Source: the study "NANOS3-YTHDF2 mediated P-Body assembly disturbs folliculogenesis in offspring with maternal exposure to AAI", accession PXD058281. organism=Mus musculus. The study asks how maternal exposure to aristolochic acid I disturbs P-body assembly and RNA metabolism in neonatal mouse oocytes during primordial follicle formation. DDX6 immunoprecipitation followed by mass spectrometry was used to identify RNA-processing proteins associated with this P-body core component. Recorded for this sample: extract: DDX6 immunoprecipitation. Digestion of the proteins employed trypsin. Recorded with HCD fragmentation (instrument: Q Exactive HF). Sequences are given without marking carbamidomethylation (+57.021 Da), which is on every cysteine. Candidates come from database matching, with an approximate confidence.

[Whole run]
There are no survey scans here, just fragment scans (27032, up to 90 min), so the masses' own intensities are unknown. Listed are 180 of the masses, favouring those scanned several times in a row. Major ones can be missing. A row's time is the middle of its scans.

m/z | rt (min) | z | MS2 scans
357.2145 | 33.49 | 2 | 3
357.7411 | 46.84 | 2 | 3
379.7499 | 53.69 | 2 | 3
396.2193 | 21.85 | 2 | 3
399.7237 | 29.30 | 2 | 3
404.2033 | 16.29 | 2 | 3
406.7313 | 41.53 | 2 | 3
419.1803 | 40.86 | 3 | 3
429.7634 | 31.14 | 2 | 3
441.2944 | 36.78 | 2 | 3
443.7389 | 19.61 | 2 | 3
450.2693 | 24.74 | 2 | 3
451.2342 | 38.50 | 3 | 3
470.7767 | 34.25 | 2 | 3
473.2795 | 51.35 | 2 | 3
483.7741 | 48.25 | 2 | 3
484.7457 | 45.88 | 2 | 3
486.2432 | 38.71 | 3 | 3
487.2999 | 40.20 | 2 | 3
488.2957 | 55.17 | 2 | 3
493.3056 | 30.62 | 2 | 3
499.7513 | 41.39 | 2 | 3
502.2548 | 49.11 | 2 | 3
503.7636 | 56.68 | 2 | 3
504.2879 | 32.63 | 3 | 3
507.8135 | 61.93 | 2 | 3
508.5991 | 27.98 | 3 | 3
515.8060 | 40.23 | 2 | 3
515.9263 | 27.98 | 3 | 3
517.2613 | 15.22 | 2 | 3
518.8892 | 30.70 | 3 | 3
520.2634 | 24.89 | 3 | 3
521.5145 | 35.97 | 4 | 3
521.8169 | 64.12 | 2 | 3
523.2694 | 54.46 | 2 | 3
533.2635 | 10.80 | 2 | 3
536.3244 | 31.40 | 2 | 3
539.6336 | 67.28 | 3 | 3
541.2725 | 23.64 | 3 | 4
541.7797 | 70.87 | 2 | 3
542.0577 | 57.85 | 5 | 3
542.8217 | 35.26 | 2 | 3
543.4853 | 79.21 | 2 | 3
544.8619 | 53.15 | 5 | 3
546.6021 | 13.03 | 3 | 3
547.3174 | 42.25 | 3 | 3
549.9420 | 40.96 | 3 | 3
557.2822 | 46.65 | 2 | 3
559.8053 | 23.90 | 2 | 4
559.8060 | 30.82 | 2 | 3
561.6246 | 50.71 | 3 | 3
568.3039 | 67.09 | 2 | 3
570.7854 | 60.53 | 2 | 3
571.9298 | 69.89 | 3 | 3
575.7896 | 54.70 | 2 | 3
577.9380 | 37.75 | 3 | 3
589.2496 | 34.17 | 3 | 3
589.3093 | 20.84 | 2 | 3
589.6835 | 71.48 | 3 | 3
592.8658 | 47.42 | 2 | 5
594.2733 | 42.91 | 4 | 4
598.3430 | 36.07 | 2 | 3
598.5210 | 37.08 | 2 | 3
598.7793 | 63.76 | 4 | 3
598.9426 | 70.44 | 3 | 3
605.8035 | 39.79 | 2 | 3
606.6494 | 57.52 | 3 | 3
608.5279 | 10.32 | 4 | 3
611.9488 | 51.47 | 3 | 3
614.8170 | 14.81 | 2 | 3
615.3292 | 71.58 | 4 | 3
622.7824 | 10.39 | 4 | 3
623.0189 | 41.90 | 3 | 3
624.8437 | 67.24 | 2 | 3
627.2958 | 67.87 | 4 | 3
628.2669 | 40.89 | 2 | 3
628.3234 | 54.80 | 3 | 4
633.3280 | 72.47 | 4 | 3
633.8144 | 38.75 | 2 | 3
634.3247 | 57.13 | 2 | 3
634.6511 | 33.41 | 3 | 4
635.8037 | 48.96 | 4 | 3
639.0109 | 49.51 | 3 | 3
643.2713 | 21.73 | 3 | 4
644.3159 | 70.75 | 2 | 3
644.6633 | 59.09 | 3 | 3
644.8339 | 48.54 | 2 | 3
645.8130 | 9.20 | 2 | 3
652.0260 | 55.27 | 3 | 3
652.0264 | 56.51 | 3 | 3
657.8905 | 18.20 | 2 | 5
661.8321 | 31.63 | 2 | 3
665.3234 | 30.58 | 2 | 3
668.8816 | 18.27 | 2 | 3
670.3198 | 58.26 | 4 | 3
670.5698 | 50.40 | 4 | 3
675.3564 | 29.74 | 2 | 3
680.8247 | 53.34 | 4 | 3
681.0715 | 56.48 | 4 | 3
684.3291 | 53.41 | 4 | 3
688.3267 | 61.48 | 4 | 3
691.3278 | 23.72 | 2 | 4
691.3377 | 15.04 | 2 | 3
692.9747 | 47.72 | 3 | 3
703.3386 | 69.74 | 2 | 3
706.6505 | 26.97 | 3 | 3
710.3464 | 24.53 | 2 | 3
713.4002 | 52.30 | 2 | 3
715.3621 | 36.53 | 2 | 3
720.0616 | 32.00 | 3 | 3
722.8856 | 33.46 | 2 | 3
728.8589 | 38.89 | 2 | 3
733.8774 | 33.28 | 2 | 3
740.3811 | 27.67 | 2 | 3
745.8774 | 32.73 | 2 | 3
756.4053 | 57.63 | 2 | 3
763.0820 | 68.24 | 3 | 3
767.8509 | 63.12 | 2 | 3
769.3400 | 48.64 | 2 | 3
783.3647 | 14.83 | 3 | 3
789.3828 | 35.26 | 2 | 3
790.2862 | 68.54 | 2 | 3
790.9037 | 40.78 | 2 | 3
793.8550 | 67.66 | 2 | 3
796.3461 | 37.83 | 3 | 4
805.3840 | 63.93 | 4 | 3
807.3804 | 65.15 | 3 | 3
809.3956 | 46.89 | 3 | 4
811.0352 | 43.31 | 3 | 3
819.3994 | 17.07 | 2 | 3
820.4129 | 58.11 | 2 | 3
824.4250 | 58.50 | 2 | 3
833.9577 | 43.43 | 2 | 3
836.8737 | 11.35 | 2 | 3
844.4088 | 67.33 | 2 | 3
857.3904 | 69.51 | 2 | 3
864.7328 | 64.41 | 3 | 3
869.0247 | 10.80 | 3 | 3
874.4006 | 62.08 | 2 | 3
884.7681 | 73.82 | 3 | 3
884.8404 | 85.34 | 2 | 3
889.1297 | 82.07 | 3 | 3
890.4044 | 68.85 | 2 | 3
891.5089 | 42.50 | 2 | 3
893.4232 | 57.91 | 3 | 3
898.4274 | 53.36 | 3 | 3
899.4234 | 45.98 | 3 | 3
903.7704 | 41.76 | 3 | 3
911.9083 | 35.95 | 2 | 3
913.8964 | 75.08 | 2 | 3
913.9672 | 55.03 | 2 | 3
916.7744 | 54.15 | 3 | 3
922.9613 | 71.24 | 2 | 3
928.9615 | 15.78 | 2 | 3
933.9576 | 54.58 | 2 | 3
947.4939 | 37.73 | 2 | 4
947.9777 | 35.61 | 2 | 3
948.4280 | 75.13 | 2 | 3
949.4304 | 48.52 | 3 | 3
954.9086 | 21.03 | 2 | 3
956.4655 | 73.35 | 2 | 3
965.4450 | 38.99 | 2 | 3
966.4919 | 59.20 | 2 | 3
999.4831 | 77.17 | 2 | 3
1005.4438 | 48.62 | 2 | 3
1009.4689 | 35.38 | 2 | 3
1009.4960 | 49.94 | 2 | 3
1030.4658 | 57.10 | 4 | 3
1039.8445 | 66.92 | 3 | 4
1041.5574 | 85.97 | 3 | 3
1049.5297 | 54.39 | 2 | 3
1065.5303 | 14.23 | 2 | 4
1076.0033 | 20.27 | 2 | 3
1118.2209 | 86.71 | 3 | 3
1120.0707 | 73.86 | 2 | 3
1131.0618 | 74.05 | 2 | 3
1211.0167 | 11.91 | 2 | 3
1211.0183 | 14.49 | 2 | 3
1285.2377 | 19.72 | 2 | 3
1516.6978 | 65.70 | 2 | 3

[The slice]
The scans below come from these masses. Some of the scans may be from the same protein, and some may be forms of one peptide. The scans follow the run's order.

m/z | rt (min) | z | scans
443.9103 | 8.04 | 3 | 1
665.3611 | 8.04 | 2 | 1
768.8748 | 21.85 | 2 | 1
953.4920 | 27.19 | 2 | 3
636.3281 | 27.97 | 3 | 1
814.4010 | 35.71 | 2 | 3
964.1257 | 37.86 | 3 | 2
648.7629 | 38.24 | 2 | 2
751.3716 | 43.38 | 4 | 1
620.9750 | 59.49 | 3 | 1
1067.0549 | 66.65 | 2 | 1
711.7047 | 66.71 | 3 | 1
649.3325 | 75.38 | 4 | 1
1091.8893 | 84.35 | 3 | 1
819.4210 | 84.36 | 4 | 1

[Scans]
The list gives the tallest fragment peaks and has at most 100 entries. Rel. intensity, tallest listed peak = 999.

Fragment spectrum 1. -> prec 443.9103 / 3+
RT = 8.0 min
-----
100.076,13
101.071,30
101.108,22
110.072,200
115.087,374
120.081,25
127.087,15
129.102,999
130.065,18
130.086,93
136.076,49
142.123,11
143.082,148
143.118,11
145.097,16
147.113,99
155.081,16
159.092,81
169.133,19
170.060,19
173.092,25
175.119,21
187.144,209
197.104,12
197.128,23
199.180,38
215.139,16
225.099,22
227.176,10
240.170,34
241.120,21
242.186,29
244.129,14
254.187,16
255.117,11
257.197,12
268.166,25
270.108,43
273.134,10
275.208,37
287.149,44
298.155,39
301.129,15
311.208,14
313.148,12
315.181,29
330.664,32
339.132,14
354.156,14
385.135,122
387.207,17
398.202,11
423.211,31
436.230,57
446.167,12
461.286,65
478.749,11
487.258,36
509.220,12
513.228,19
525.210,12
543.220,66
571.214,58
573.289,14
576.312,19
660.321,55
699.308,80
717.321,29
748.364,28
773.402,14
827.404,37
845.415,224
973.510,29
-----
Candidate: AATIKPGDDWKK, almost certain, 99%
Protein: Probable ATP-dependent RNA helicase DDX6 (Ddx6, P54823)
Ions assigned: y1 = 147.113; y2 = 275.208; y3 = 461.286; y4 = 576.312; y6 = 748.364; y7 = 845.415; y7(2+) = 423.211; y8 = 973.510; y8(2+) = 487.258; b2 = 143.082; b3 = 244.129; y1-H2O = 129.102; y1-NH3 = 130.086; y2-H2O = 257.197; y7-H2O = 827.404; y8-NH3(2+) = 478.749; a2 = 115.087; int PGD = 270.108; int PGDD = 385.135; int KPGD = 398.202; int PGDDW = 571.214; int PGDDWK = 699.308; imm(K) = 101.108; imm(W) = 159.092

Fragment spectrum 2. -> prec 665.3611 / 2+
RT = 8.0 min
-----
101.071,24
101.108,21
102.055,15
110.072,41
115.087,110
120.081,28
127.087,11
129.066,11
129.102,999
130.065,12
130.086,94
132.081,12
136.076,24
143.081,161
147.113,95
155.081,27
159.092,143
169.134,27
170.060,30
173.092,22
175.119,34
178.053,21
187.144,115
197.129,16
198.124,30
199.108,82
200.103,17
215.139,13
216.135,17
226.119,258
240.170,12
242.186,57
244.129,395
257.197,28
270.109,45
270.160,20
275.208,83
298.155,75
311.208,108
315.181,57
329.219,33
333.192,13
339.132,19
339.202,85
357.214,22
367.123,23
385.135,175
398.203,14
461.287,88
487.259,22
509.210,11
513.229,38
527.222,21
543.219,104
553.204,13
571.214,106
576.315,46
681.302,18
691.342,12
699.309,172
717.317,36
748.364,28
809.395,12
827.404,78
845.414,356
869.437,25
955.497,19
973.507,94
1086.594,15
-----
Same neutral mass as scan 1, in a different charge state and at about the same time. Recurring here: scan 1's y1, y2, y3, y4, y6, y7, y8 and y8(2+).
Candidate: AATIKPGDDWKK, almost certain, 99%
Protein: Probable ATP-dependent RNA helicase DDX6 (Ddx6, P54823)
Ions assigned: y1 = 147.113; y2 = 275.208; y3 = 461.287; y4 = 576.315; y5 = 691.342; y6 = 748.364; y7 = 845.414; y8 = 973.507; y8(2+) = 487.259; y9 = 1086.594; b2 = 143.081; b3 = 244.129; b4 = 357.214; b9 = 869.437; y1-H2O = 129.102; y1-NH3 = 130.086; y2-H2O = 257.197; y7-H2O = 827.404; y8-H2O = 955.497; b3-H2O = 226.119; b4-H2O = 339.202; a2 = 115.087; a3 = 216.135; a4 = 329.219; int PG-CO = 127.087; int PG = 155.081; int AT = 173.092; int TI-CO = 187.144; int TI-H2O = 197.129; int TI = 215.139; int IK = 242.186; int PGD = 270.109; int WK = 315.181; int PGDD = 385.135; int KPGD = 398.203; int PGDDW = 571.214; int PGDDWK = 699.309; imm(K) = 101.108; imm(W) = 159.092

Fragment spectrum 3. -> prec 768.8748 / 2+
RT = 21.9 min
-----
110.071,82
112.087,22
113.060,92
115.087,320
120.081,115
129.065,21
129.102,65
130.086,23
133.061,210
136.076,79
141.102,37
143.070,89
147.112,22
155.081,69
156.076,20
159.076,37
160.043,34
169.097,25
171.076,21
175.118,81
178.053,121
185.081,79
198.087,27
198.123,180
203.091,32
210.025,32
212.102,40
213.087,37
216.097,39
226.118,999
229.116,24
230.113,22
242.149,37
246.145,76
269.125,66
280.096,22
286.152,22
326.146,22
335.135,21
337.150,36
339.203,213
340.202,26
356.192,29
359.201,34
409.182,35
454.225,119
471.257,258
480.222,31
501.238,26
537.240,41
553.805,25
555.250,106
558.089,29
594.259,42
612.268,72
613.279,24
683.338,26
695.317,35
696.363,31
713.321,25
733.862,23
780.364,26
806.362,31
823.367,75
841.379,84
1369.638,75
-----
Candidate: ASAGPGGGGTQPQPQLN, almost certain, 99%
Protein: Probable ATP-dependent RNA helicase DDX6 (Ddx6, P54823)
Ions assigned: y1 = 133.061; y2 = 246.145; y4 = 471.257; y6 = 696.363; b2 = 159.076; b3 = 230.113; b8 = 555.250; b9 = 612.268; b10 = 713.321; b11 = 841.379; y2-NH3 = 229.116; y3-H2O = 356.192; y4-NH3 = 454.225; b3-H2O = 212.102; b4-H2O = 269.125; b7-H2O = 480.222; b8-H2O = 537.240; b9-H2O = 594.259; b10-H2O = 695.317; b11-H2O = 823.367; int SAG-H2O = 198.087; int SAG = 216.097; int AGP = 226.118; int PGGGG = 326.146; int PQL = 339.203

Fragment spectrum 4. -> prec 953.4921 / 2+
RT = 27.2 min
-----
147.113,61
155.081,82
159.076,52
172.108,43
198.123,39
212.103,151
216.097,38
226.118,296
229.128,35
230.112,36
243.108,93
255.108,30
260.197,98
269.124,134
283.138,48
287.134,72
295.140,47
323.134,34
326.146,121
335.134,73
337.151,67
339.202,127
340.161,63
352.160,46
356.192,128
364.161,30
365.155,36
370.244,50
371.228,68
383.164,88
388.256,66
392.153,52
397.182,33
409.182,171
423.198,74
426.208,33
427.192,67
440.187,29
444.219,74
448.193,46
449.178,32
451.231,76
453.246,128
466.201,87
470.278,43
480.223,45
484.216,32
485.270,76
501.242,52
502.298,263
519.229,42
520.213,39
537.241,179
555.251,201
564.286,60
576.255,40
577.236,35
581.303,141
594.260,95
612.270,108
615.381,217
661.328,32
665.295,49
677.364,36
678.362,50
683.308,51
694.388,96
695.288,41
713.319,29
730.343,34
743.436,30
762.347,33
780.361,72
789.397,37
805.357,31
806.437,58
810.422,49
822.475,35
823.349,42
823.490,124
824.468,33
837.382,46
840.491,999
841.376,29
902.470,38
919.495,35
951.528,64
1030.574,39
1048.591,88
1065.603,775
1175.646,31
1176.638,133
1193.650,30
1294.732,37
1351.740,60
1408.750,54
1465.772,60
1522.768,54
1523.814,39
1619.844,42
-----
Compared with scan 3, this peptide measures about 369.23 Da heavier. The peaks in common include scan 3's b2, b3, b8, b9, b10 and b11. Moved by the same mass: scan 3's y1 to 502.298 (y4 here), y2 to 615.381 (y5 here), y4 to 840.491 (y7 here), y6 to 1065.603 (y9 here).
Candidate: ASAGPGGGGTQPQPQLNQLK, almost certain, 99%
Protein: Probable ATP-dependent RNA helicase DDX6 (Ddx6, P54823)
Ions assigned: y1 = 147.113; y2 = 260.197; y3 = 388.256; y4 = 502.298; y5 = 615.381; y6 = 743.436; y7 = 840.491; y9 = 1065.603; y10 = 1193.650; y12 = 1351.740; y13 = 1408.750; y14 = 1465.772; y16 = 1619.844; y16(2+) = 810.422; b2 = 159.076; b3 = 230.112; b4 = 287.134; b8 = 555.251; b9 = 612.270; b10 = 713.319; b11 = 841.376; y3-H2O = 370.244; y3-NH3 = 371.228; y4-NH3 = 485.270; y8-NH3 = 951.528; y10-NH3 = 1176.638; b3-H2O = 212.103; b4-H2O = 269.124; b6-H2O = 423.198; b7-H2O = 480.223; b8-H2O = 537.241; b9-H2O = 594.260; int GP = 155.081; int QP-CO = 198.123; int SAG = 216.097; int QP = 226.118; int NQ = 243.108; int AGPG = 283.138; int PGGGG = 326.146; int PQL = 339.202; int QLN = 356.192; int PGGGGT = 427.192; int QPQP = 451.231; int PQLN = 453.246; int PQLNQ = 581.303; int PQLNQL = 694.388

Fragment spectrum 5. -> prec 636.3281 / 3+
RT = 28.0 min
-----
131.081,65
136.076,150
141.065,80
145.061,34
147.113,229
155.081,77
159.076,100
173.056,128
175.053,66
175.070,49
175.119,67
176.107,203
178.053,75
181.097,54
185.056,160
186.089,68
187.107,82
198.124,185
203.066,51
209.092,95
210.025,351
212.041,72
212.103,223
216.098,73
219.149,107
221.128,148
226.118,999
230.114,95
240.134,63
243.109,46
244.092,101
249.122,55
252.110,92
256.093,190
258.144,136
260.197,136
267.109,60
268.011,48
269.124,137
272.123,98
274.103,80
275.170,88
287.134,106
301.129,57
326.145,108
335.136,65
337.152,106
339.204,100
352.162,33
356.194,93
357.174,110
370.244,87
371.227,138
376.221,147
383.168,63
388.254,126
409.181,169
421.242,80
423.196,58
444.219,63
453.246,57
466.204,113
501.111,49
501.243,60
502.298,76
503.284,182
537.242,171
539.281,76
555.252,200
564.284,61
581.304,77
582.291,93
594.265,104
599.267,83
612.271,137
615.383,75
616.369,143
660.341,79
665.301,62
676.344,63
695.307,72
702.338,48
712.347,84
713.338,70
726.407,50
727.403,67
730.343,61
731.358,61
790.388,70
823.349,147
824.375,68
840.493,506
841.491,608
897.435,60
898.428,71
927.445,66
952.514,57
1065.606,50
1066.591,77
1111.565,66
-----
Against scan 4, the neutral mass is about 0.99 Da heavier. Recurring here: scan 4's b2, b3, b4, b8, b9, y1, y2 and y3. Shifted by that mass: that scan's y4 to 503.284, y5 to 616.369, y9 to 1066.591.
Candidate: ASAGPGGGGTQPQPQLN(+0.98)QLK, highly likely, 95%
Protein: Probable ATP-dependent RNA helicase DDX6 (Ddx6, P54823)
Ions assigned: y1 = 147.113; y2 = 260.197; y3 = 388.254; y4 = 503.284; y5 = 616.369; y7(2+) = 421.242; y9 = 1066.591; b2 = 159.076; b3 = 230.114; b4 = 287.134; b8 = 555.252; b9 = 612.271; y3-H2O = 370.244; y3-NH3 = 371.227; y6-NH3 = 727.403; y8-NH3 = 952.514; b2-H2O = 141.065; b3-H2O = 212.103; b4-H2O = 269.124; b6-H2O = 423.196; b8-H2O = 537.242; b9-H2O = 594.265; b10-H2O = 695.307; a2 = 131.081; int SAG = 216.098; int AGP = 226.118; int PGGGG = 326.145; int PQL = 339.204; int QLN(+0.98) = 357.174; int PQLN(+0.98)Q = 582.291

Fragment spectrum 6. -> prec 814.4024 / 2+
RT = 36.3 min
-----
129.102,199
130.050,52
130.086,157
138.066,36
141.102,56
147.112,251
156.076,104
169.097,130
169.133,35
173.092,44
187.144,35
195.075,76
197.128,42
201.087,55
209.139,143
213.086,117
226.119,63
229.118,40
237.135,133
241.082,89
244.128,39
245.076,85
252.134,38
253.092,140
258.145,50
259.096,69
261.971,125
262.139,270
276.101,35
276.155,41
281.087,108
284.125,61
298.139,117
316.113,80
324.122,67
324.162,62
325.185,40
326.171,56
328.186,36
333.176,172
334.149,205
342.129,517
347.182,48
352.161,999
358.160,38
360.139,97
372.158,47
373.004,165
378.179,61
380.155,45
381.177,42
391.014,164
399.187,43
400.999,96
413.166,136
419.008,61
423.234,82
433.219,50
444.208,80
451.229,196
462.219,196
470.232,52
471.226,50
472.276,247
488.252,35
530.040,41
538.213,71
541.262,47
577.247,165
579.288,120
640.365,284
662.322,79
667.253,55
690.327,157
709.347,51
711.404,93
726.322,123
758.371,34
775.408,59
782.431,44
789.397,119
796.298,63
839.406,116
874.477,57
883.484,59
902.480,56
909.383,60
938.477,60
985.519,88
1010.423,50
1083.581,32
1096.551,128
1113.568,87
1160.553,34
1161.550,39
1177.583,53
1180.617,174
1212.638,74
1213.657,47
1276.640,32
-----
Candidate: VDHVQM(+15.99)IVLDEADK, almost certain, 99%
Protein: Probable ATP-dependent RNA helicase DDX6 (Ddx6, P54823)
Ions assigned: y1 = 147.112; y2 = 262.139; y3 = 333.176; y4 = 462.219; y5 = 577.247; y6 = 690.327; y7 = 789.397; y8 = 902.480; y10 = 1177.583; y11 = 1276.640; b3 = 352.161; b4 = 451.229; b5 = 579.288; b6 = 726.322; b7 = 839.406; b8 = 938.477; y1-H2O = 129.102; y1-NH3 = 130.086; y2-H2O = 244.128; y4-H2O = 444.208; y9-CH4SO = 985.519; y10-NH3 = 1160.553; y11-CH4SO = 1212.638; b3-H2O = 334.149; b4-H2O = 433.219; b6-CH4SO = 662.322; b7-CH4SO = 775.408; b8-CH4SO = 874.477; a3 = 324.162; a4 = 423.234; int DEA = 316.113; int VLD = 328.186; int LDE = 358.160; int VQM(+15.99)I = 488.252; y10-NH3 M+1 = 1161.550

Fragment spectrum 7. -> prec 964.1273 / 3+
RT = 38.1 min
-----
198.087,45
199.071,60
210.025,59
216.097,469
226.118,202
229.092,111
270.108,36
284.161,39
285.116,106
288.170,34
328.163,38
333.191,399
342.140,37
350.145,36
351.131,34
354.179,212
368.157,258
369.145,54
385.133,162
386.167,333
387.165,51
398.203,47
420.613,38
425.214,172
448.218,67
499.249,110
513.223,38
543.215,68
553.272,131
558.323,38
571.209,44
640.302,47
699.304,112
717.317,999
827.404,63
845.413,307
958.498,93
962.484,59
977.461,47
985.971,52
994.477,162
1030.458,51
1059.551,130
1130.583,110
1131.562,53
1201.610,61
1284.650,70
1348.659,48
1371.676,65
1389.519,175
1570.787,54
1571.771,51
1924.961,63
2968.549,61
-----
Candidate: NTSTINNGTPQQAQSM(+15.99)AATIKPGDDWK, highly likely, 90%
Protein: Probable ATP-dependent RNA helicase DDX6 (Ddx6, P54823)
Ions assigned: y2 = 333.191; y3 = 448.218; y6 = 717.317; y7 = 845.413; y8 = 958.498; y9 = 1059.551; y10 = 1130.583; y11 = 1201.610; y12 = 1348.659; y18(2+) = 994.477; b2 = 216.097; y6-H2O = 699.304; y7-H2O = 827.404; y12-CH4SO = 1284.650; y15-CH4SO = 1570.787; y18-CH4SO(2+) = 962.484; y18-NH3(2+) = 985.971; b2-H2O = 198.087; b2-NH3 = 199.071; b3-H2O = 285.116; b4-H2O = 386.167; b5-H2O = 499.249; int PQ = 226.118; int NN = 229.092; int PGD = 270.108; int QQA = 328.163; int PQQ = 354.179; int PGDD = 385.133; int KPGD = 398.203; int PQQA = 425.214; int PQQAQ = 553.272; int PGDDW = 571.209; int PQQAQS = 640.302

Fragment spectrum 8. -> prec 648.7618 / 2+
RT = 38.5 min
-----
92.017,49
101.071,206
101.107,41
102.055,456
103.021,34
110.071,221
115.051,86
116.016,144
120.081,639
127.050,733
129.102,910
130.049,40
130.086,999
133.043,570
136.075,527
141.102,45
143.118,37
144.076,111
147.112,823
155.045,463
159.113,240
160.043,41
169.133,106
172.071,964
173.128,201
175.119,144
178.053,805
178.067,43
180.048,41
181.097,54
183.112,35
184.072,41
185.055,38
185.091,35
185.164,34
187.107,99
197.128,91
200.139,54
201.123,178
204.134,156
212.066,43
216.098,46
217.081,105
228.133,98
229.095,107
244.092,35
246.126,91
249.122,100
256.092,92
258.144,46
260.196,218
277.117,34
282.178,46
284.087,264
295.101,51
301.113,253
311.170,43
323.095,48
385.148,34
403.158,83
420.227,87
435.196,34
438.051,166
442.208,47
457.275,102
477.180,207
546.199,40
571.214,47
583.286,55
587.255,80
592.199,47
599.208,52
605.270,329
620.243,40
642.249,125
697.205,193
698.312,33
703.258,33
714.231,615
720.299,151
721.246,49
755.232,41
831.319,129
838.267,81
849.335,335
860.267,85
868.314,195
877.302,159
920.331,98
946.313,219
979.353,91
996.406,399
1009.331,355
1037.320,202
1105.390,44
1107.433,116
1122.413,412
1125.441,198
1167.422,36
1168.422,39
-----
Candidate: GNEFEDYCLK plus a sodium ion in place of a proton (+21.982 Da), site not determined, highly likely, 90%
Protein: Probable ATP-dependent RNA helicase DDX6 (Ddx6, P54823)
Ions assigned: y1 = 147.112; y2 = 260.196; y3 = 420.227; y4 = 583.286; y5 = 698.312; y6 = 849.335; y7 = 996.406; y8 = 1125.441; y9(2+) = 620.243; b2 = 172.071; b3 = 301.113; b5 = 599.208; b6 = 714.231; b7 = 877.302; b8 = 1037.320; y1-H2O = 129.102; y1-NH3 = 130.086; y6-H2O = 831.319; y8-H2O = 1107.433; b2-NH3 = 155.045; b3-NH3 = 284.087; b6-NH3 = 697.205; b7-NH3 = 860.267; a2 = 144.076; a5 = 571.214; a8 = 1009.331; int NE-CO = 216.098; int NE = 244.092; int EF-CO = 249.122; int EF = 277.117; imm(K) = 101.107; imm(E) = 102.055; imm(F) = 120.081; imm(C(cam)) = 133.043; imm(Y) = 136.075

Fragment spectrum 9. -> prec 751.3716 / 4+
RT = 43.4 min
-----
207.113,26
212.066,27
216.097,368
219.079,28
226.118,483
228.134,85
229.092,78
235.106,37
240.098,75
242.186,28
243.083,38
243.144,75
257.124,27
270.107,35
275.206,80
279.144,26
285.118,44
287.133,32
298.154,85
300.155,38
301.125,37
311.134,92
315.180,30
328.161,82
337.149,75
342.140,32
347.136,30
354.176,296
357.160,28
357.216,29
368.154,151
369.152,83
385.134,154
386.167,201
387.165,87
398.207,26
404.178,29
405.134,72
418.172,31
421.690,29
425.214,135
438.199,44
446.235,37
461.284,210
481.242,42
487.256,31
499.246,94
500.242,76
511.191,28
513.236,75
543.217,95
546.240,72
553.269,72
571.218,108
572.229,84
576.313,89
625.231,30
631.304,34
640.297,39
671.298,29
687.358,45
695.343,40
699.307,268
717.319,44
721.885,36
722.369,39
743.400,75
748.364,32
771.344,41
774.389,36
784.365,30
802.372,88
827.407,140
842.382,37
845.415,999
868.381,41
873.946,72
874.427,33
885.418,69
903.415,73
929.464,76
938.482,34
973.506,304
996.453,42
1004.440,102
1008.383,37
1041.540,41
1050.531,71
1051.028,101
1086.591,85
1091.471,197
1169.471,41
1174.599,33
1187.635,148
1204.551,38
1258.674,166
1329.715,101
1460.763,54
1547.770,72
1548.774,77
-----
Against scan 1, this peptide measures about 1672.75 Da heavier. Shared peaks include scan 1's y2, y3, y4, y6, y7, y8 and y8(2+).
Candidate: NTSTINNGTPQQAQSMAATIKPGDDWKK, almost certain, 99%
Protein: Probable ATP-dependent RNA helicase DDX6 (Ddx6, P54823)
Ions assigned: y2 = 275.206; y3 = 461.284; y4 = 576.313; y6 = 748.364; y7 = 845.415; y8 = 973.506; y8(2+) = 487.256; y9 = 1086.591; y10 = 1187.635; y11 = 1258.674; y12 = 1329.715; y13 = 1460.763; y14 = 1547.770; y14(2+) = 774.389; y16(2+) = 873.946; y19(2+) = 1050.531; b2 = 216.097; b4 = 404.178; b6 = 631.304; b8 = 802.372; b9 = 903.415; y7-H2O = 827.407; y13-H2O(2+) = 721.885; y13-NH3(2+) = 722.369; y17-NH3(2+) = 929.464; y19-H2O(2+) = 1041.540; b3-H2O = 285.118; b4-H2O = 386.167; b5-H2O = 499.246; b5-NH3 = 500.242; b8-H2O = 784.365; b9-H2O = 885.418; int SM = 219.079; int PQ = 226.118; int IN = 228.134; int NN = 229.092; int IK = 242.186; int QQ = 257.124; int PGD = 270.107; int AQS = 287.133; int WK = 315.180; int QQA = 328.161; int QSM = 347.136; int PQQ = 354.176; int AATI = 357.216; int PGDD = 385.134; int NNGT = 387.165; int AQSM = 418.172; int PQQA = 425.214; int PQQAQ = 553.269; int PGDDW = 571.218; int PGDDWK = 699.307; y19(2+) M+1 = 1051.028; y14 M+1 = 1548.774

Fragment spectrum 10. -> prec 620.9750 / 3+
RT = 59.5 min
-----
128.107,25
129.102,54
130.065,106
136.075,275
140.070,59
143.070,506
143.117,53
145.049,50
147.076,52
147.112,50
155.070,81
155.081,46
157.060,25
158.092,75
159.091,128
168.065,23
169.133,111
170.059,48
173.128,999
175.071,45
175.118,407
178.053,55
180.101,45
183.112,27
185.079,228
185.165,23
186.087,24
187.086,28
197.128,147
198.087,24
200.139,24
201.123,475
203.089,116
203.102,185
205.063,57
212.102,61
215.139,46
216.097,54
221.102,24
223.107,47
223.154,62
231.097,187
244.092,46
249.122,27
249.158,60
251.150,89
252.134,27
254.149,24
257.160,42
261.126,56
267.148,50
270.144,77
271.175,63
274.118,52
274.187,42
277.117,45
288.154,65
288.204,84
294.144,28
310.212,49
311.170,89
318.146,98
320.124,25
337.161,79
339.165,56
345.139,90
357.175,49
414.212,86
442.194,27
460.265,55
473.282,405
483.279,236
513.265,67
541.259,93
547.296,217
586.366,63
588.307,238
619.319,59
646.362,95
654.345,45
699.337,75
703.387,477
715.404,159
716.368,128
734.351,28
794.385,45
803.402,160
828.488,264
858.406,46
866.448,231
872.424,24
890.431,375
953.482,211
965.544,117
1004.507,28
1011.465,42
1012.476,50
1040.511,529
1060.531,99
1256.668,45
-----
Candidate: TENPVIM(+15.99)GLSSQN(+0.98)GQLR, almost certain, 99%
Protein: Probable ATP-dependent RNA helicase DDX6 (Ddx6, P54823)
Ions assigned: y1 = 175.118; y2 = 288.204; y4 = 473.282; y5 = 588.307; y6 = 716.368; y7 = 803.402; y8 = 890.431; y10 = 1060.531; b2 = 231.097; b3 = 345.139; b4 = 442.194; b5 = 541.259; b6 = 654.345; b8 = 858.406; y1-NH3 = 158.092; y2-NH3 = 271.175; y6-NH3 = 699.337; y8-H2O = 872.424; b9-H2O = 953.482; b10-H2O = 1040.511; a2 = 203.102; a5 = 513.265; int LSS-H2O = 270.144; int LSS = 288.154; int PVI = 310.212; int NPV = 311.170; int IM(+15.99)G = 318.146

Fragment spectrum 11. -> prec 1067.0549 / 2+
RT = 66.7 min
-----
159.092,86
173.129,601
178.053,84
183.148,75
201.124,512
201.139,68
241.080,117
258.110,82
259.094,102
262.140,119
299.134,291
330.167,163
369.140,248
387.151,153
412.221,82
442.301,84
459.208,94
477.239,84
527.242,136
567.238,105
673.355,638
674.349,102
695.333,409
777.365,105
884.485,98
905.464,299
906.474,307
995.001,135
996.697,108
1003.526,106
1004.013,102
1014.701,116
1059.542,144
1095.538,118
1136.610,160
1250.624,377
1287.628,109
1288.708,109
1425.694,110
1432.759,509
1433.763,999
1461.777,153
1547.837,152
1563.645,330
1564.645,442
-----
Candidate: SIEEQLGTEIKPIPSNIDK with a sodium ion in place of a proton (+21.982 Da); the site is not settled, about even, 40%; alternatively something unlisted, about even, 60%
Protein: Probable ATP-dependent RNA helicase DDX6 (Ddx6, P54823), if the peptide is right
Ions assigned: y2 = 262.140; y6 = 673.355; y13 = 1433.763; b2 = 201.124; b3 = 330.167; b4 = 459.208; b11 = 1250.624; b12(2+) = 674.349; a2 = 173.129; int PSN = 299.134; int EEQ-H2O = 369.140; int EEQ = 387.151; int IPSN = 412.221

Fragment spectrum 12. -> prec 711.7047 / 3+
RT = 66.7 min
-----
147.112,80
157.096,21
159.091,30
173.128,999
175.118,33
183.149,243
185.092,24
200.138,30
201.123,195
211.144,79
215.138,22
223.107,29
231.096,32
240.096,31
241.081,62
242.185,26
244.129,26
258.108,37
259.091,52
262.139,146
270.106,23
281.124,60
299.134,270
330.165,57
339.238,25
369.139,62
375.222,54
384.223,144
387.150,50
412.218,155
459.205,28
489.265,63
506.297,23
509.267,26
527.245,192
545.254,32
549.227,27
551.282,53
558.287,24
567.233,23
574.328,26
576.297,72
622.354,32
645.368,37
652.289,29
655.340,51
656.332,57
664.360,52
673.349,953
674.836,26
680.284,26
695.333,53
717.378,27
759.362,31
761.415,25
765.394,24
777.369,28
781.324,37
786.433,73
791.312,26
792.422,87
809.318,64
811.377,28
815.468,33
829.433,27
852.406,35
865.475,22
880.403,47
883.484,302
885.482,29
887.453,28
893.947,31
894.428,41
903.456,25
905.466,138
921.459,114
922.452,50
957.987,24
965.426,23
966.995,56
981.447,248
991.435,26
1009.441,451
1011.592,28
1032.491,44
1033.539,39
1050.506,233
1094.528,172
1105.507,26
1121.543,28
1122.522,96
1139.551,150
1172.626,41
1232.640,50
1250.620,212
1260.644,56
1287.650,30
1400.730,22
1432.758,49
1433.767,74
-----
Candidate: SIEEQLGTEIKPIPSNIDK with a sodium ion in place of a proton (+21.982 Da); the site is not settled, highly likely, 90%
Protein: Probable ATP-dependent RNA helicase DDX6 (Ddx6, P54823)
Ions assigned: y1 = 147.112; y2 = 262.139; y3 = 375.222; y4 = 489.265; y5 = 576.297; y6 = 673.349; y7 = 786.433; y8 = 883.484; y9(2+) = 506.297; y13 = 1433.767; y13(2+) = 717.378; y17(2+) = 966.995; b2 = 201.123; b3 = 330.165; b4 = 459.205; b9 = 1009.441; b10 = 1122.522; b11 = 1250.620; y2-H2O = 244.129; y5-H2O = 558.287; y6-H2O = 655.340; y8-H2O = 865.475; y15-NH3(2+) = 829.433; y17-H2O(2+) = 957.987; b9-H2O = 991.435; b10-NH3 = 1105.507; a2 = 173.128; a9 = 981.447; a10 = 1094.528; int PS-CO = 157.096; int PI-CO = 183.149; int PS = 185.092; int PI = 211.144; int EE-CO = 231.096; int EQ-H2O = 240.096; int EE-H2O = 241.081; int IK = 242.185; int EQ = 258.108; int EE = 259.091; int PSN-H2O = 281.124; int PSN = 299.134; int IKP = 339.238; int EEQ-H2O = 369.139; int EEQ = 387.150; int IPSN = 412.218; int PIPSN = 509.267; int PSNID = 527.245; int PIPSNI = 622.354

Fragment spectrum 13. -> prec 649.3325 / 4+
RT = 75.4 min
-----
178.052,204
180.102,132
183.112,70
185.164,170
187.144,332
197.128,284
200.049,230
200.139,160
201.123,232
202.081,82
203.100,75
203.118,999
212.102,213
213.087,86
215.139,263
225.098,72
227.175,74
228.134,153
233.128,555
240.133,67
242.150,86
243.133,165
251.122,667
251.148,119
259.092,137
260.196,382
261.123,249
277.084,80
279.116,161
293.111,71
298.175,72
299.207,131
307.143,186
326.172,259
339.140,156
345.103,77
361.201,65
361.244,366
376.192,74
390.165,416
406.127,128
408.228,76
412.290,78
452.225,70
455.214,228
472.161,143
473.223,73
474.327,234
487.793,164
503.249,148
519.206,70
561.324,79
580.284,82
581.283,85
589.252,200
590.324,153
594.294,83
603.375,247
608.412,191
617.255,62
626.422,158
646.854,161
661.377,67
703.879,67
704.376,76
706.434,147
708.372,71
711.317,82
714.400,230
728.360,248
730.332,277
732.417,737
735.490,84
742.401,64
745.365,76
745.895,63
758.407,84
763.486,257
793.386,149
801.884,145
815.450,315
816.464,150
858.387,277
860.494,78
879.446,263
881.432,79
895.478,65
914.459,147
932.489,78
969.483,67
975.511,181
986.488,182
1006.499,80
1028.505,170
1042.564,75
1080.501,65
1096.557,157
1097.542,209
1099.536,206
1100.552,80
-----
Candidate: FMNSHLQKPYEINLM(+15.99)EELTLK, almost certain, 99%
Protein: Probable ATP-dependent RNA helicase DDX6 (Ddx6, P54823)
Ions assigned: y2 = 260.196; y3 = 361.244; y4 = 474.327; y5 = 603.375; y6 = 732.417; y7 = 879.446; b2 = 279.116; b5 = 617.255; b6 = 730.332; b7 = 858.387; b8 = 986.488; b13(2+) = 801.884; b18(3+) = 745.365; y6-H2O = 714.400; y7-CH4SO = 815.450; y8-NH3 = 975.511; b13-NH3(2+) = 793.386; a2 = 251.122; a5 = 589.252; int NSH = 339.140; int PYE = 390.165; int M(+15.99)EE = 406.127; int NSHL = 452.225; int EELT = 473.223; int PYEI = 503.249

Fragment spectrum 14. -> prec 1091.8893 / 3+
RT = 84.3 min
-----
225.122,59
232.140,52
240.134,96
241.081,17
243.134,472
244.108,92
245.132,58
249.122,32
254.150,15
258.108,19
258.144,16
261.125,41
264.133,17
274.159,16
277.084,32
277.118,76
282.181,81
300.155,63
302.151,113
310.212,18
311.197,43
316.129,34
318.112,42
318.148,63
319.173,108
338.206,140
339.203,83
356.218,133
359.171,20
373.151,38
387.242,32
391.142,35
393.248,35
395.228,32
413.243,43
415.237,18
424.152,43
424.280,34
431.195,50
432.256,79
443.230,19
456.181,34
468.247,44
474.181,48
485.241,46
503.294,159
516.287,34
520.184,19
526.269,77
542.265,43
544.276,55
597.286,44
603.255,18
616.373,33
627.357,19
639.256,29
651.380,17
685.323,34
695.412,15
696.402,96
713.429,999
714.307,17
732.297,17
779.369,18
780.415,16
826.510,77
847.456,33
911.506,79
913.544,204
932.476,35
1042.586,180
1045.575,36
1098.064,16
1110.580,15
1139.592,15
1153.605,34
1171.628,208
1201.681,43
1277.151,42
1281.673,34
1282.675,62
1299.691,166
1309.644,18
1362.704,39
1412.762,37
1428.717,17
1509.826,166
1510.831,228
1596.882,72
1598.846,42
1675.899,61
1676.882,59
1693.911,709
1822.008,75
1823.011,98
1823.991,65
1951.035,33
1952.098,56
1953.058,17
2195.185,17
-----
Candidate: ELLMGIFEM(+15.99)GWEKPSPIQEESIPIALSGR, more likely than not, 80%; alternatively ELLM(+15.99)GIFEMGWEKPSPIQEESIPIALSGR, less likely, 20%
Protein: Probable ATP-dependent RNA helicase DDX6 (Ddx6, P54823)
Ions assigned (top candidate): y2 = 232.140; y3 = 319.173; y4 = 432.256; y5 = 503.294; y6 = 616.373; y7 = 713.429; y8 = 826.510; y9 = 913.544; y10 = 1042.586; y11 = 1171.628; y12 = 1299.691; y13 = 1412.762; y14 = 1509.826; y16 = 1693.911; y16(2+) = 847.456; y17 = 1822.008; y17(2+) = 911.506; y18 = 1951.035; b2 = 243.134; b3 = 356.218; b5 = 544.276; y7-H2O = 695.412; y7-NH3 = 696.402; y11-H2O = 1153.605; y12-H2O = 1281.673; y12-NH3 = 1282.675; y16-H2O = 1675.899; y16-NH3 = 1676.882; b2-H2O = 225.122; b3-H2O = 338.206; b5-H2O = 526.269; a5 = 516.287; int EK-H2O = 240.134; int GW = 244.108; int LM = 245.132; int FE-CO = 249.122; int QE = 258.108; int EK = 258.144; int EM(+15.99) = 277.084; int FE = 277.118; int PIA = 282.181; int LMG = 302.151; int WE = 316.129; int PIQ = 339.203; int GWE = 373.151; int M(+15.99)GW = 391.142; int PSPI = 395.228; int LLMG = 415.237; int FEM(+15.99) = 424.152; int PIQE = 468.247; int QEES = 474.181; int EM(+15.99)GW = 520.184; int PIQEE = 597.286; y14 M+1 = 1510.831; y17 M+1 = 1823.011

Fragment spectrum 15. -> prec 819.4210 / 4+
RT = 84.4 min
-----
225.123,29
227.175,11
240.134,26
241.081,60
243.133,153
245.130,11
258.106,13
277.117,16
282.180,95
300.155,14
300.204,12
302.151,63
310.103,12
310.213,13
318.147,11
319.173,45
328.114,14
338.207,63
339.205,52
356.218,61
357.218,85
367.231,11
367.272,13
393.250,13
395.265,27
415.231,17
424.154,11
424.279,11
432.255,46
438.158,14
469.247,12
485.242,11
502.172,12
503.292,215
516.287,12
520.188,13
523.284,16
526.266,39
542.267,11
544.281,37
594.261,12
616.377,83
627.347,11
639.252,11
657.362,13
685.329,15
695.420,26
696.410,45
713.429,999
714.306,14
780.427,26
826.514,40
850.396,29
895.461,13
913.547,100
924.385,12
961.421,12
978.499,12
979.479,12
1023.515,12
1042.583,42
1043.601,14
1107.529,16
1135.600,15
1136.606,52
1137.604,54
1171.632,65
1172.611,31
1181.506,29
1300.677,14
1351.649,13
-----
Candidate: ELLMGIFEM(+15.99)GWEKPSPIQEESIPIALSGR isolated at M+1, about even, 55%; alternatively ELLMGIFEMGWEKPSP(+15.99)IQEESIPIALSGR isolated at M+1, less likely, 15%; alternatively ELLMGIFEMGWEKP(+15.99)SPIQEESIPIALSGR isolated at M+1, less likely, 15%; alternatively something unlisted, less likely, 15%
Protein: Probable ATP-dependent RNA helicase DDX6 (Ddx6, P54823)
Ions assigned (top candidate): y3 = 319.173; y4 = 432.255; y5 = 503.292; y6 = 616.377; y7 = 713.429; y7(2+) = 357.218; y8 = 826.514; y9 = 913.547; y10 = 1042.583; y11 = 1171.632; b2 = 243.133; b3 = 356.218; b5 = 544.281; b6 = 657.362; y4-NH3 = 415.231; y7-H2O = 695.420; y7-NH3 = 696.410; b2-H2O = 225.123; b3-H2O = 338.207; b4-H2O = 469.247; b5-H2O = 526.266; b17-NH3(2+) = 979.479; b19-H2O(2+) = 1107.529; a5 = 516.287; int LL = 227.175; int LM = 245.130; int QE = 258.106; int FE = 277.117; int PIA = 282.180; int LMG = 302.151; int PIQ = 339.205; int IPIA = 395.265; int FEM(+15.99) = 424.154; int EM(+15.99)GW = 520.188; int PSPIQ = 523.284

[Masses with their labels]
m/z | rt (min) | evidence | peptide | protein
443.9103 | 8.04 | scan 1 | AATIKPGDDWKK | Ddx6
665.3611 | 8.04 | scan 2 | AATIKPGDDWKK | Ddx6
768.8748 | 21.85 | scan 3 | ASAGPGGGGTQPQPQLN | Ddx6
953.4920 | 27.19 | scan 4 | ASAGPGGGGTQPQPQLNQLK | Ddx6
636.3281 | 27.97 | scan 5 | ASAGPGGGGTQPQPQLN(+0.98)QLK | Ddx6
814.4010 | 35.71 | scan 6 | VDHVQM(+15.99)IVLDEADK | Ddx6
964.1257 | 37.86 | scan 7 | NTSTINNGTPQQAQSM(+15.99)AATIKPGDDWK | Ddx6
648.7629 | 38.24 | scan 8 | GNEFEDYCLK with a sodium ion in place of a proton (+21.982 Da) (unlocalised) | Ddx6
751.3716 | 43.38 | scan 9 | NTSTINNGTPQQAQSMAATIKPGDDWKK | Ddx6
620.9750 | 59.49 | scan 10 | TENPVIM(+15.99)GLSSQN(+0.98)GQLR | Ddx6
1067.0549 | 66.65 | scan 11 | SIEEQLGTEIKPIPSNIDK and a sodium ion in place of a proton (+21.982 Da), position not fixed by the fragments (only a guess) | Ddx6, if the peptide is right
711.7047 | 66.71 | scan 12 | SIEEQLGTEIKPIPSNIDK and a sodium ion in place of a proton (+21.982 Da), position not fixed by the fragments | Ddx6
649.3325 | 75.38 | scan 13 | FMNSHLQKPYEINLM(+15.99)EELTLK | Ddx6
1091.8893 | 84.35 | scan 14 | ELLMGIFEM(+15.99)GWEKPSPIQEESIPIALSGR (site uncertain) | Ddx6
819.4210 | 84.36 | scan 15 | ELLMGIFEM(+15.99)GWEKPSPIQEESIPIALSGR isolated at M+1 (site uncertain) | Ddx6

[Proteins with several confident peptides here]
- Scans 1, 2, 3, 4, 5, 6, 7, 8, 9, 10, 12, 13, 14 and 15: 11 peptides of Probable ATP-dependent RNA helicase DDX6 (Ddx6, P54823). These scans cover residues 6-22, 27-74, 95-104, 106-134, 237-250, 287-307 and 448-466 of its 483 residues. Scan 11 may belong here too.